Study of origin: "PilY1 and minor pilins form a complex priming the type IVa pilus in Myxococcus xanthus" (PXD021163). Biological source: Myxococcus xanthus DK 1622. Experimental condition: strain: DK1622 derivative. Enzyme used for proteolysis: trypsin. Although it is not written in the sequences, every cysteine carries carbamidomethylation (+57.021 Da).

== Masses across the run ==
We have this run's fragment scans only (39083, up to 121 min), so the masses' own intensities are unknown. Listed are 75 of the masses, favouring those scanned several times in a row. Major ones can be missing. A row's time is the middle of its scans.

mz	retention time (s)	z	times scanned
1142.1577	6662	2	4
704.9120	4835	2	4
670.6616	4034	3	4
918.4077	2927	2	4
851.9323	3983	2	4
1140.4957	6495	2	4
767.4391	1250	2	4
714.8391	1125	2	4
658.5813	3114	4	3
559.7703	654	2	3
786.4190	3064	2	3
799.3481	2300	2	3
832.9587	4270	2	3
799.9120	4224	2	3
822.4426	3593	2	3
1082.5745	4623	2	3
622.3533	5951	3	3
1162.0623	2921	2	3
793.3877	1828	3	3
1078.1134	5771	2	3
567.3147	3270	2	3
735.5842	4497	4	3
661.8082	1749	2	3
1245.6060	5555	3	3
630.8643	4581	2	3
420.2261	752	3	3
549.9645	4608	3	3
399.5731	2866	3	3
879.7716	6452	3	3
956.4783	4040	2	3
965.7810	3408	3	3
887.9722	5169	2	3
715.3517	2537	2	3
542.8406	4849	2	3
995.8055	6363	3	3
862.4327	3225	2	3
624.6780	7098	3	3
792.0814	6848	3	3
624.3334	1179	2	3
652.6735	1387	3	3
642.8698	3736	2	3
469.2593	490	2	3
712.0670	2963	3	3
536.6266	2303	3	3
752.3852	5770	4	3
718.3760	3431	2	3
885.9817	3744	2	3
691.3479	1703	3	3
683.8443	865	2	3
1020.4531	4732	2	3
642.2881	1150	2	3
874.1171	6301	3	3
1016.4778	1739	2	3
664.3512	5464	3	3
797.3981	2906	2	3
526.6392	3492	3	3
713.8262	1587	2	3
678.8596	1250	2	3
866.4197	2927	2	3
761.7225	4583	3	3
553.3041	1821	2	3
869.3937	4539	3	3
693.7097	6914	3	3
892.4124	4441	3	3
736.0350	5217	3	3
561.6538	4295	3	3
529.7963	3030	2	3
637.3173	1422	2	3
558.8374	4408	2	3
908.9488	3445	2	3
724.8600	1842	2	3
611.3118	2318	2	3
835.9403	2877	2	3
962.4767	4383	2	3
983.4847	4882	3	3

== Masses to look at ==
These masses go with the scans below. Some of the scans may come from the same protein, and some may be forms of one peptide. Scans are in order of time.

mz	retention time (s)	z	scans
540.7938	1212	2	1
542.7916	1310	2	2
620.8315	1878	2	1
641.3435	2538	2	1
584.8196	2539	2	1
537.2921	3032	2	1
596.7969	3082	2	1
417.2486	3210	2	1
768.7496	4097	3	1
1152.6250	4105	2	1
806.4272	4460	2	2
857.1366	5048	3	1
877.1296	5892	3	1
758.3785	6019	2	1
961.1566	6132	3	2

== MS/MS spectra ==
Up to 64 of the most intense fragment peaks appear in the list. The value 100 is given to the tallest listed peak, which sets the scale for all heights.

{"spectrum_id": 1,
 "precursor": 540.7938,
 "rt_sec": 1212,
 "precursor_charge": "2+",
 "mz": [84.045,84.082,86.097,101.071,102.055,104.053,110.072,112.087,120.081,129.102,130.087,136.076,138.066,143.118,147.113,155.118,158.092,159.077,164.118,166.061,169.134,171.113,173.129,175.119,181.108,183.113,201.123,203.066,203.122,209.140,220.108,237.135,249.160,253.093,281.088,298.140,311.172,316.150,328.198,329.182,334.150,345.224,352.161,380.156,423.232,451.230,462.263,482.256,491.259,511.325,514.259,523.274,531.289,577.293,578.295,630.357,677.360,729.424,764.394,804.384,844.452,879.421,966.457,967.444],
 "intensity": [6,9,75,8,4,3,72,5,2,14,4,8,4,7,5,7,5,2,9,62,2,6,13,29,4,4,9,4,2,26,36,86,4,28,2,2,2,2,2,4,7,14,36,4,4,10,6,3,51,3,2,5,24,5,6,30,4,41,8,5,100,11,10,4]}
Putative peptide: VHDVVGEGIR [very strong]
Peaks accounted for: 84.045 [E-H2O immonium], 86.097 [L/I immonium], 102.055 [E immonium], 110.072 [H immonium], 112.087 [R-NH3 immonium], 143.118 [int GI-CO], 158.092 [y1-NH3], 171.113 [int GI], 175.119 [y1], 209.140 [a2], 237.135 [b2], 253.093 [int HD], 328.198 [y3-NH3], 334.150 [b3-H2O], 345.224 [y3], 352.161 [b3], 423.232 [a4], 451.230 [b4], 482.256 [y9-H2O^2], 491.259 [y9^2], 514.259 [y5-NH3], 531.289 [y5], 630.357 [y6], 729.424 [y7], 844.452 [y8]

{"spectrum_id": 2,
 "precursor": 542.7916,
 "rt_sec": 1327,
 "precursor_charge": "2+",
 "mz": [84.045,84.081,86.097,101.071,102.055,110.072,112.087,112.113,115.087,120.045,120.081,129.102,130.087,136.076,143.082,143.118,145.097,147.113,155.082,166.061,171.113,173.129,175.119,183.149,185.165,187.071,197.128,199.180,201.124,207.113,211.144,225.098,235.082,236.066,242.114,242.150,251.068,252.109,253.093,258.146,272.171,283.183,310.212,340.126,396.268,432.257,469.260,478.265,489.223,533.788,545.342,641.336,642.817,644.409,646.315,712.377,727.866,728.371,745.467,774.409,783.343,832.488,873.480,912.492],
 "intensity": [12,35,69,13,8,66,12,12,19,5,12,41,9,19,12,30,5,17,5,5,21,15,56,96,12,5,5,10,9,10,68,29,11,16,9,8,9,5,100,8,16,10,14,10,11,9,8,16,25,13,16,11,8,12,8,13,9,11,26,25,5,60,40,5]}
Putative peptide: DHSTVISAVR [very strong]
Peaks accounted for: 86.097 [L/I immonium], 110.072 [H immonium], 112.087 [R-NH3 immonium], 175.119 [y1], 225.098 [a2], 235.082 [b2-H2O], 253.093 [b2], 258.146 [int SAV], 340.126 [b3], 432.257 [y4], 533.788 [prec-H2O^2], 545.342 [y5], 644.409 [y6], 832.488 [y8]

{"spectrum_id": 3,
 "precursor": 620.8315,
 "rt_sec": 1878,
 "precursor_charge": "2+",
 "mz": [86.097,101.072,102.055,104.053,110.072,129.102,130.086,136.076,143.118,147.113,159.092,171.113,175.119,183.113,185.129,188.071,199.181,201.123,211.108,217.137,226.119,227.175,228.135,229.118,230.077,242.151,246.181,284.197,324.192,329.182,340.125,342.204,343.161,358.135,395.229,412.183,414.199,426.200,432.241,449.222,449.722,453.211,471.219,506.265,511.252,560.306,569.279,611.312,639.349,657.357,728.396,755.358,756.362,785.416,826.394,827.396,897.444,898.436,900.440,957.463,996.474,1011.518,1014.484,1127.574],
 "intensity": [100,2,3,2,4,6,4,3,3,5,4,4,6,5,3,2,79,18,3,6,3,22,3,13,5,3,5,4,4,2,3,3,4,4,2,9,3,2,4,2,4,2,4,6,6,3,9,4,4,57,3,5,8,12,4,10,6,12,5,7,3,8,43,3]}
Putative peptide: LLGGDGAPGAGEVK [very strong]
Peaks accounted for: 86.097 [L/I immonium], 102.055 [E immonium], 129.102 [y1-H2O], 130.086 [y1-NH3], 143.118 [int LG-CO], 147.113 [y1], 171.113 [int LG], 199.181 [a2], 201.123 [int EV-CO], 211.108 [int EV-H2O], 226.119 [int GAP], 227.175 [b2], 228.135 [int LGG], 229.118 [int EV], 230.077 [int GGD], 246.181 [y2], 284.197 [b3], 329.182 [y7^2], 343.161 [int LGGD], 412.183 [int PGAGE], 432.241 [y4], 511.252 [int PGAGEV], 560.306 [y6], 639.349 [y7-H2O], 657.357 [y7], 728.396 [y8], 785.416 [y9], 900.440 [y10], 957.463 [y11], 996.474 [y12-H2O], 1014.484 [y12], 1127.574 [y13]

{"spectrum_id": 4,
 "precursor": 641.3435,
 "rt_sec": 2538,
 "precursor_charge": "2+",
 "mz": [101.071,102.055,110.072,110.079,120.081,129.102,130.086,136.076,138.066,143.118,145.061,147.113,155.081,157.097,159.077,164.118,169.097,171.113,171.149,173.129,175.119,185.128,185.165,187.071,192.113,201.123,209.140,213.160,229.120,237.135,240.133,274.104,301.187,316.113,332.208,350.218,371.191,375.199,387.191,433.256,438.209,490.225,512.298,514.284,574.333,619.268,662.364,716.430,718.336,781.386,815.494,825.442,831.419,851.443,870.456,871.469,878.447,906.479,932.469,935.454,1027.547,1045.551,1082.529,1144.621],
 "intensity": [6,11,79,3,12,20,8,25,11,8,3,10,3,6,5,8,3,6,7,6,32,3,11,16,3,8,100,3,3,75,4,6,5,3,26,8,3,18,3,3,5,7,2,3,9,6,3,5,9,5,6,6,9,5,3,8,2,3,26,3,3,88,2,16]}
Putative peptide: HVLTLVEDAER [very strong]
Peaks accounted for: 102.055 [E immonium], 110.072 [H immonium], 159.077 [int DA-CO], 175.119 [y1], 185.165 [int VL-CO], 187.071 [int DA], 201.123 [int VE-CO], 209.140 [a2], 213.160 [int VL], 229.120 [int VE], 237.135 [b2], 316.113 [int EDA], 350.218 [b3], 375.199 [y3], 433.256 [b4-H2O], 490.225 [y4], 619.268 [y5], 718.336 [y6], 831.419 [y7], 932.469 [y8], 1027.547 [y9-H2O], 1045.551 [y9], 1144.621 [y10]

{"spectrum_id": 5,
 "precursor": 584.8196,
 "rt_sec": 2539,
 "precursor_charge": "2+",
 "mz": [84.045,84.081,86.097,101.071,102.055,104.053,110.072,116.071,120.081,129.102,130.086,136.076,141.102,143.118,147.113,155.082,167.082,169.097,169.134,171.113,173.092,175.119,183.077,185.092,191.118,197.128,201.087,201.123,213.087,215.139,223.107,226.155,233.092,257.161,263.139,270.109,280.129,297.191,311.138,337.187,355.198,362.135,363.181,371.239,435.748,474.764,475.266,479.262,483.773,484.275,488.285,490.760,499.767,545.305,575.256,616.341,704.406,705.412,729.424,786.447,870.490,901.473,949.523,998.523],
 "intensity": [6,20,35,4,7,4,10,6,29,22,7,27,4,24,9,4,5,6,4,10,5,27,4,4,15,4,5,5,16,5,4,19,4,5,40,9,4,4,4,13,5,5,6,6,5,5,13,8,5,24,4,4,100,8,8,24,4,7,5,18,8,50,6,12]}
Putative peptide: AVPDGLAEQLR [very strong]
Peaks accounted for: 84.045 [E-H2O immonium], 86.097 [L/I immonium], 101.071 [Q immonium], 102.055 [E immonium], 143.118 [a2], 169.134 [int VP-CO], 171.113 [b2], 173.092 [int AE-CO], 175.119 [y1], 183.077 [int AE-H2O], 185.092 [int PD-CO], 197.128 [int VP], 201.087 [int AE], 213.087 [int PD], 270.109 [int PDG], 490.760 [y9-H2O^2], 499.767 [y9^2], 545.305 [y4], 616.341 [y5], 729.424 [y6], 786.447 [y7], 901.473 [y8], 998.523 [y9]

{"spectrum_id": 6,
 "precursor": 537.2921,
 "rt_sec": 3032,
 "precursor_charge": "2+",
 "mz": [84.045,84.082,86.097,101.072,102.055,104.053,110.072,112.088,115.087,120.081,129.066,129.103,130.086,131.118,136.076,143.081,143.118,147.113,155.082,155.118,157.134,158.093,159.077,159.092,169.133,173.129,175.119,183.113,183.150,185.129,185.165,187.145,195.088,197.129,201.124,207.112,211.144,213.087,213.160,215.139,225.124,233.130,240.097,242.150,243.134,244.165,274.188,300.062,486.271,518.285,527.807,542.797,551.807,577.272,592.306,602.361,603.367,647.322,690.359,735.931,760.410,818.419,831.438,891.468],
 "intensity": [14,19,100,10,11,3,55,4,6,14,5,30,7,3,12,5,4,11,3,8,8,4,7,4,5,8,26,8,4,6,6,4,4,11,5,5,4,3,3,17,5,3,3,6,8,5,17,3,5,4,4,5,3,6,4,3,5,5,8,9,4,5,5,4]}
Putative peptide: AALQLECLR [strong]
Peaks accounted for: 84.045 [E-H2O immonium], 86.097 [L/I immonium], 101.072 [Q immonium], 102.055 [E immonium], 112.088 [R-NH3 immonium], 115.087 [a2], 143.081 [b2], 158.093 [y1-NH3], 175.119 [y1], 577.272 [y4], 690.359 [y5], 818.419 [y6]

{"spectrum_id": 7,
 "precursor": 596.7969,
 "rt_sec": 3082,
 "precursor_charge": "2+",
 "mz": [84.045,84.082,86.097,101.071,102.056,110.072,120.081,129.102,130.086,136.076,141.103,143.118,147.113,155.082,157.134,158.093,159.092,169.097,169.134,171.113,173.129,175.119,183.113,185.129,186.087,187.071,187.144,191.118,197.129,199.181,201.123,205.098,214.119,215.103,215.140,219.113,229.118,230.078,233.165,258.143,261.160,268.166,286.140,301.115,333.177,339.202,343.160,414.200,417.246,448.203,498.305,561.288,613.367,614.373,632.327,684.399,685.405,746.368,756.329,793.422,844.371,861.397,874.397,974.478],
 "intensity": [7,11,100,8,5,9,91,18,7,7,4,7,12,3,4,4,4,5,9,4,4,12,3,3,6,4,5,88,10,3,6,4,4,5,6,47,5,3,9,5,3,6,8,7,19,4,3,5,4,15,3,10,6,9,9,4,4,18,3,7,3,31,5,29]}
Putative peptide: AFLDNALDGEK [very strong]
Peaks accounted for: 84.045 [E-H2O immonium], 84.082 [K-NH3 immonium], 86.097 [L/I immonium], 102.056 [E immonium], 120.081 [F immonium], 129.102 [y1-H2O], 130.086 [y1-NH3], 147.113 [y1], 157.134 [int AL-CO], 158.093 [int NA-CO], 185.129 [int AL], 186.087 [int NA], 187.071 [int GE], 191.118 [a2], 201.123 [int LD-CO], 219.113 [b2], 229.118 [int LD], 230.078 [int DN], 233.165 [int FL-CO], 258.143 [y2-H2O], 261.160 [int FL], 286.140 [int LDG], 301.115 [int DNA], 333.177 [y3], 343.160 [int LDN], 414.200 [int LDNA], 448.203 [y4], 561.288 [y5], 632.327 [y6], 746.368 [y7], 844.371 [y8-NH3], 861.397 [y8], 974.478 [y9]

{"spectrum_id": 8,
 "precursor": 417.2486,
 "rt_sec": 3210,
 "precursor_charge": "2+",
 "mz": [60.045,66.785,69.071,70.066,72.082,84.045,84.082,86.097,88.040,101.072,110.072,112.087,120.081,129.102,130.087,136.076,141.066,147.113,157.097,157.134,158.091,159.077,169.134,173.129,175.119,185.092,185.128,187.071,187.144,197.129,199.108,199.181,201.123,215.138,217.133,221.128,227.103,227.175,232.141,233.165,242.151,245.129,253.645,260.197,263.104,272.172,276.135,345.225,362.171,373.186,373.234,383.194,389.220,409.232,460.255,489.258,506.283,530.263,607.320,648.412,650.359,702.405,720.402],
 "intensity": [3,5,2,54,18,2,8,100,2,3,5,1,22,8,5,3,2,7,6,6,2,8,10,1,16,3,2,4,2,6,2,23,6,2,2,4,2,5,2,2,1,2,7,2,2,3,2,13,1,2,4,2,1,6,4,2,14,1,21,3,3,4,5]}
Putative peptide: ILFDVAR [moderate]; else LLFDVAR [very weak]
The sequence fits with Ile and with Leu.
Peaks accounted for under the best match: 72.082 [V immonium], 86.097 [L/I immonium], 88.040 [D immonium], 112.087 [R-NH3 immonium], 120.081 [F immonium], 158.091 [y1-NH3], 175.119 [y1], 199.181 [a2], 227.175 [b2], 263.104 [int FD], 345.225 [y3], 362.171 [int FDV], 460.255 [y4], 607.320 [y5], 720.402 [y6]

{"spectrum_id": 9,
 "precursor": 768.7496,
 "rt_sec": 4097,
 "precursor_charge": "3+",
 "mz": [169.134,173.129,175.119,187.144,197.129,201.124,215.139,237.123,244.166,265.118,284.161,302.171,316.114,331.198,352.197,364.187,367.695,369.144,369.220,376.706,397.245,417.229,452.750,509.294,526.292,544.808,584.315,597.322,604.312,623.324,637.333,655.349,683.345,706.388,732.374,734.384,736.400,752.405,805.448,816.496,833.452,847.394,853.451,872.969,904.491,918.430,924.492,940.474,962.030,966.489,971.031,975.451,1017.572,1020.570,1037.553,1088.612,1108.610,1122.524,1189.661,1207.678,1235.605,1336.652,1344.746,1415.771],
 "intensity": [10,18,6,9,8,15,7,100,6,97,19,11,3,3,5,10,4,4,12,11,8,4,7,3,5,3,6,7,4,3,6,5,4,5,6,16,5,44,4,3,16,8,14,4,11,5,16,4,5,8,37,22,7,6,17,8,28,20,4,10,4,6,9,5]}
Putative peptide: TYVPVSLEAHVALATPASQPPR [very strong]
Peaks accounted for: 169.134 [int VP-CO], 173.129 [int SL-CO], 175.119 [y1], 197.129 [int VP], 201.124 [int SL], 237.123 [a2], 265.118 [b2], 284.161 [int PVS], 352.197 [y3-NH3], 364.187 [b3], 369.220 [y3], 376.706 [y7^2], 397.245 [int PVSL], 584.315 [y5], 597.322 [int PVSLEA], 655.349 [y6], 752.405 [y7], 853.451 [y8], 872.969 [y17^2], 904.491 [b18^2], 924.492 [y9], 962.030 [y19-H2O^2], 971.031 [y19^2], 1020.570 [y20^2], 1108.610 [y11], 1189.661 [y12-H2O], 1207.678 [y12], 1344.746 [y13], 1415.771 [y14]

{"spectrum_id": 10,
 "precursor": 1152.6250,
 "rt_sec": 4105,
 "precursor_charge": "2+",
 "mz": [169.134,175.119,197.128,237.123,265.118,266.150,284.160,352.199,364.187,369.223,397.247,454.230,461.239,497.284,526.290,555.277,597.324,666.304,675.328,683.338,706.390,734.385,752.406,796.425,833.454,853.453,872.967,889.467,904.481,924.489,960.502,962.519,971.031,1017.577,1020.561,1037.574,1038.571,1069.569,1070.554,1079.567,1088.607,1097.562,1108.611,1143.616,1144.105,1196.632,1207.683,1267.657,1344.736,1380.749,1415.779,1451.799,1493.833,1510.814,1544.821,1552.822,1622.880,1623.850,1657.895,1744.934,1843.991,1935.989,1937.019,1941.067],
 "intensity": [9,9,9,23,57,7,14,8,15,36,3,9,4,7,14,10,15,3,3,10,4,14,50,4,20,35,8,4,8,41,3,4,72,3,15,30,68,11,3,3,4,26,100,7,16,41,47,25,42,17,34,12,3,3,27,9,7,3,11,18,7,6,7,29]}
The same neutral mass as scan 9, in a different charge state and at about the same time. Shared peaks include scan 9's y9, y11, y12, y13, y14, y17^2, y19^2 and y20^2.
Putative peptide: TYVPVSLEAHVALATPASQPPR [very strong]
Peaks accounted for: 169.134 [int VP-CO], 175.119 [y1], 197.128 [int VP], 237.123 [a2], 265.118 [b2], 266.150 [int PVS-H2O], 284.160 [int PVS], 352.199 [y3-NH3], 364.187 [b3], 369.223 [y3], 397.247 [int PVSL], 461.239 [b4], 497.284 [y4], 526.290 [int PVSLE], 597.324 [int PVSLEA], 752.406 [y7], 853.453 [y8], 872.967 [y17^2], 889.467 [b8], 904.481 [b18^2], 924.489 [y9], 960.502 [b9], 962.519 [y19-NH3^2], 971.031 [y19^2], 1020.561 [y20^2], 1037.574 [y10], 1069.569 [a10], 1097.562 [b10], 1108.611 [y11], 1143.616 [prec-H2O^2], 1144.105 [prec-NH3^2], 1196.632 [b11], 1207.683 [y12], 1267.657 [b12], 1344.736 [y13], 1380.749 [b13], 1415.779 [y14], 1451.799 [b14], 1544.821 [y15], 1552.822 [b15], 1657.895 [y16], 1744.934 [y17], 1843.991 [y18], 1941.067 [y19]

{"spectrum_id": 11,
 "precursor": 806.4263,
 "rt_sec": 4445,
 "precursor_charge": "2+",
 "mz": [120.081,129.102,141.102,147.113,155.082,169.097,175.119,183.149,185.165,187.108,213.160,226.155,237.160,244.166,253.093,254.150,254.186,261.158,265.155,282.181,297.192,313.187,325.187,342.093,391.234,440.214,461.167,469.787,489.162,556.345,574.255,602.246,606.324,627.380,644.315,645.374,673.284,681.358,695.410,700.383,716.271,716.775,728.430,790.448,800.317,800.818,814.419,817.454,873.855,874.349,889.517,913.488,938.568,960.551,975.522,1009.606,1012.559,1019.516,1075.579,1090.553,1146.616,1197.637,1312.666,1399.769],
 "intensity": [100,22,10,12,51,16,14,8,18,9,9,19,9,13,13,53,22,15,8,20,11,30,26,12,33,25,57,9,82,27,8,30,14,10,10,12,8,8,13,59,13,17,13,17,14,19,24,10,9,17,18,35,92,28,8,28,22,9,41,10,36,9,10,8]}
Putative peptide: VSLDGQVVAVEWGPR [strong]
Peaks accounted for: 169.097 [b2-H2O], 175.119 [y1], 187.108 [b2], 282.181 [b3-H2O], 644.315 [y5], 681.358 [b7-H2O], 814.419 [y7], 913.488 [y8], 1012.559 [y9], 1197.637 [y11], 1312.666 [y12]

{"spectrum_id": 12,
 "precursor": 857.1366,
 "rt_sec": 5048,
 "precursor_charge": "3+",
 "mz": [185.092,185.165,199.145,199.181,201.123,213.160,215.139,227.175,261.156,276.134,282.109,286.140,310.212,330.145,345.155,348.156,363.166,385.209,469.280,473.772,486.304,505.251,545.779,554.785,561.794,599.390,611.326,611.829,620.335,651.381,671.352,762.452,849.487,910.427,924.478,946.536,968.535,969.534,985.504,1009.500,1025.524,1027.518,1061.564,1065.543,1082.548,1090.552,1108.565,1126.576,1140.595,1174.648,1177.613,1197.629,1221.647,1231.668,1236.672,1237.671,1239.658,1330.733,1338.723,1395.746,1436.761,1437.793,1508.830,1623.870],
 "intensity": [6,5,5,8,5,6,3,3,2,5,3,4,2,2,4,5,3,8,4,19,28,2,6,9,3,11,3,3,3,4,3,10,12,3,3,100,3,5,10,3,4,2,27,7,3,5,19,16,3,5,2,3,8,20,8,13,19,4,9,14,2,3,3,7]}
Putative peptide: VVTTLHGTDTTLVGIDPSYLPITR [very strong]
Peaks accounted for: 185.092 [int PS], 185.165 [int LV-CO], 199.145 [b2], 201.123 [int VT], 213.160 [int LV], 215.139 [int TL], 286.140 [int GID], 330.145 [int PSY-H2O], 348.156 [int PSY], 385.209 [int VGID], 469.280 [y4-NH3], 473.772 [y8^2], 486.304 [y4], 554.785 [b11-H2O^2], 599.390 [y5], 611.326 [b12-H2O^2], 611.829 [b12-H2O^2 isotope], 620.335 [b12^2], 651.381 [b6], 762.452 [y6], 849.487 [y7], 924.478 [b9], 946.536 [y8], 1025.524 [b10], 1061.564 [y9], 1108.565 [b11-H2O], 1126.576 [b11], 1174.648 [y10], 1177.613 [y22-NH3^2], 1221.647 [b12-H2O], 1231.668 [y11], 1239.658 [b12], 1330.733 [y12], 1338.723 [b13], 1395.746 [b14], 1508.830 [b15], 1623.870 [b16]

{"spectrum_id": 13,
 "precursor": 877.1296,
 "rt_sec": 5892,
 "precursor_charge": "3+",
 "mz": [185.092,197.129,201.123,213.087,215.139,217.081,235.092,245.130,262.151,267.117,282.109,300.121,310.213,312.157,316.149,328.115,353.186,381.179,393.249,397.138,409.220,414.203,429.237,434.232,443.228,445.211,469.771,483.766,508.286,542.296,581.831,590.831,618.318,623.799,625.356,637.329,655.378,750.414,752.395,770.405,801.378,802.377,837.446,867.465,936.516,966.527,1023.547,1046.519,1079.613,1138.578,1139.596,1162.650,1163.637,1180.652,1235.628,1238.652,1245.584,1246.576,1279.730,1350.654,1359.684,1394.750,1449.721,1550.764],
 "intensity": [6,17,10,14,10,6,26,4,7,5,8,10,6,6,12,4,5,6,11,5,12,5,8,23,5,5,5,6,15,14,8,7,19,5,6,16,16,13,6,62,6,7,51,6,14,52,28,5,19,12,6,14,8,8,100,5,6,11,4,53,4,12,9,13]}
Putative peptide: KQDAVLDPVLTVDPDSVSLEVFSR [very strong]
Peaks accounted for: 185.092 [int DP-CO], 197.129 [int PV], 201.123 [int TV], 213.087 [int DP], 215.139 [int LT], 262.151 [y2], 282.109 [int PDS-H2O], 300.121 [int PDS], 310.213 [int PVL], 312.157 [int DPV], 316.149 [int TVD], 328.115 [int DPD], 409.220 [y3], 429.237 [int LTVD], 434.232 [b8^2], 443.228 [b4], 483.766 [b9^2], 508.286 [y4], 542.296 [b5], 581.831 [b11-H2O^2], 590.831 [b11^2], 618.318 [y11^2], 625.356 [int PVLTVD], 637.329 [y5], 655.378 [b6], 750.414 [y6], 752.395 [b7-H2O], 770.405 [b7], 837.446 [y7], 867.465 [b8], 936.516 [y8], 966.527 [b9], 1023.547 [y9], 1079.613 [b10], 1138.578 [y10], 1162.650 [b11-H2O], 1163.637 [b11-NH3], 1180.652 [b11], 1235.628 [y11], 1279.730 [b12], 1350.654 [y12], 1394.750 [b13], 1449.721 [y13], 1550.764 [y14]

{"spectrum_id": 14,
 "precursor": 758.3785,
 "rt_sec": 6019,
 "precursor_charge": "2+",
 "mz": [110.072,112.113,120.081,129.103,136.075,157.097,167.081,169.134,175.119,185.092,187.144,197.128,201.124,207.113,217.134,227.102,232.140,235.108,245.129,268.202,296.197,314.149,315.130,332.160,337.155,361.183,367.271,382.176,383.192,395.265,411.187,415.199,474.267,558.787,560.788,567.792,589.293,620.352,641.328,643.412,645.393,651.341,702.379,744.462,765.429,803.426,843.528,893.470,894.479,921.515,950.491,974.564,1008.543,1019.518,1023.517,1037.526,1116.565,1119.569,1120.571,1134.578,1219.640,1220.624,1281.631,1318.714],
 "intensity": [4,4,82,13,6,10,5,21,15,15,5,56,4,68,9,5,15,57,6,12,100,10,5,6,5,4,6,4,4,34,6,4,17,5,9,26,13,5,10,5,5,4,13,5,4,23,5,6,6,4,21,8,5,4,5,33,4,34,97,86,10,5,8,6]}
Putative peptide: SFFPSFTLDLEGR [very strong]
Peaks accounted for: 120.081 [F immonium], 157.097 [int PS-CO], 167.081 [int PS-H2O], 175.119 [y1], 185.092 [int PS], 207.113 [a2], 217.134 [int FP-CO], 232.140 [y2], 235.108 [b2], 245.129 [int FP], 314.149 [int FPS-H2O], 332.160 [int FPS], 361.183 [y3], 382.176 [b3], 474.267 [y4], 558.787 [y10-H2O^2], 567.792 [y10^2], 589.293 [y5], 641.328 [y11^2], 702.379 [y6], 803.426 [y7], 950.491 [y8], 1019.518 [y9-H2O], 1037.526 [y9], 1116.565 [y10-H2O], 1134.578 [y10]

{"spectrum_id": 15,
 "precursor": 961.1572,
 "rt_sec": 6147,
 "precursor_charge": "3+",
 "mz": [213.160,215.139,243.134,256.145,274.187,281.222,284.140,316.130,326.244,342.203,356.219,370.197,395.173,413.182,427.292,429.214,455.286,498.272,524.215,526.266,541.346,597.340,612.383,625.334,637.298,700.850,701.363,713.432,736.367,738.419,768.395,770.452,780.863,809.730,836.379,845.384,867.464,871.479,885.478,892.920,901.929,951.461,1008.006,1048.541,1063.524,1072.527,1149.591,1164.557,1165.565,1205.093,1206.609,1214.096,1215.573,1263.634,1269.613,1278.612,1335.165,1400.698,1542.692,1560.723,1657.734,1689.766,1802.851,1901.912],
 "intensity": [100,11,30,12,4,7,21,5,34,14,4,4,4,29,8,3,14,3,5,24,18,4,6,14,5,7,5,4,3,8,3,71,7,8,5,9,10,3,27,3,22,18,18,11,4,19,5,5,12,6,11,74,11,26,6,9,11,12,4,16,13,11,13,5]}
Putative peptide: LVLEPWELVLECHGGTYN[Deamidated]GTAPAVVR [very strong]
Peaks accounted for: 213.160 [b2], 215.139 [int LE-CO], 243.134 [int LE], 256.145 [int PW-CO], 274.187 [y2], 284.140 [int PW], 316.130 [int WE], 326.244 [b3], 342.203 [int VLE], 395.173 [int EPW-H2O], 413.182 [int EPW], 427.292 [a4], 429.214 [int WEL], 455.286 [b4], 526.266 [int LEPW], 541.346 [y5], 612.383 [y6], 625.334 [int PWELV], 700.850 [y14^2], 713.432 [y7], 738.419 [b6], 770.452 [y8], 780.863 [y15^2], 836.379 [y16-H2O^2], 845.384 [y16^2], 867.464 [b7], 885.478 [y9], 892.920 [y17-H2O^2], 901.929 [y17^2], 951.461 [y18^2], 1008.006 [y19^2], 1048.541 [y10], 1063.524 [y20-H2O^2], 1072.527 [y20^2], 1149.591 [y11], 1165.565 [y21^2], 1205.093 [y22-H2O^2], 1206.609 [y12], 1214.096 [y22^2], 1263.634 [y13], 1269.613 [y23-H2O^2], 1278.612 [y23^2], 1335.165 [y24^2], 1400.698 [y14], 1560.723 [y15], 1689.766 [y16], 1802.851 [y17], 1901.912 [y18]

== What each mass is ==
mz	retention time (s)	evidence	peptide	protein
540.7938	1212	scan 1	VHDVVGEGIR	SWIM zinc finger domain protein (Q1DFZ9)
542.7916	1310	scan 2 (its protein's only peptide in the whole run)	DHSTVISAVR	dnaA (rests on one peptide)
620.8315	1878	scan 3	LLGGDGAPGAGEVK	SWIM zinc finger domain protein (Q1DFZ9)
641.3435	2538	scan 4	HVLTLVEDAER	Glycosyl transferase, group 1 family protein (Q1CZ47)
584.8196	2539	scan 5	AVPDGLAEQLR	SWIM zinc finger domain protein (Q1DFZ9)
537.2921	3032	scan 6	AALQLECLR	SWIM zinc finger domain protein (Q1DFZ9)
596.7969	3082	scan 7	AFLDNALDGEK	SWIM zinc finger domain protein (Q1DFZ9)
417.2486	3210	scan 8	ILFDVAR (I or L uncertain)	SWIM zinc finger domain protein (Q1DFZ9)
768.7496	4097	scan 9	TYVPVSLEAHVALATPASQPPR	SWIM zinc finger domain protein (Q1DFZ9)
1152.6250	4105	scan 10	TYVPVSLEAHVALATPASQPPR	SWIM zinc finger domain protein (Q1DFZ9)
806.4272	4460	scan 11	VSLDGQVVAVEWGPR	SWIM zinc finger domain protein (Q1DFZ9)
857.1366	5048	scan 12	VVTTLHGTDTTLVGIDPSYLPITR	Glycosyl transferase, group 1 family protein (Q1CZ47)
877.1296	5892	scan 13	KQDAVLDPVLTVDPDSVSLEVFSR	SWIM zinc finger domain protein (Q1DFZ9)
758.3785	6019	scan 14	SFFPSFTLDLEGR	SWIM zinc finger domain protein (Q1DFZ9)
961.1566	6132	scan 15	LVLEPWELVLECHGGTYN[Deamidated]GTAPAVVR	SWIM zinc finger domain protein (Q1DFZ9)

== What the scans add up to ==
- Scans 1, 3, 5, 6, 7, 8, 9, 10, 11, 13, 14 and 15: 11 peptides of SWIM zinc finger domain protein (MXAN_0141, Q1DFZ9). These scans cover residues 97-131, 173-194, 261-286, 353-363, 390-398, 401-407, 438-451, 455-464, 477-489 and 562-576 of its 617 residues.
- Scans 4 and 12: 2 peptides of Glycosyl transferase, group 1 family protein (MXAN_6195, Q1CZ47). These scans cover residues 119-142 and 338-348 of its 387 residues.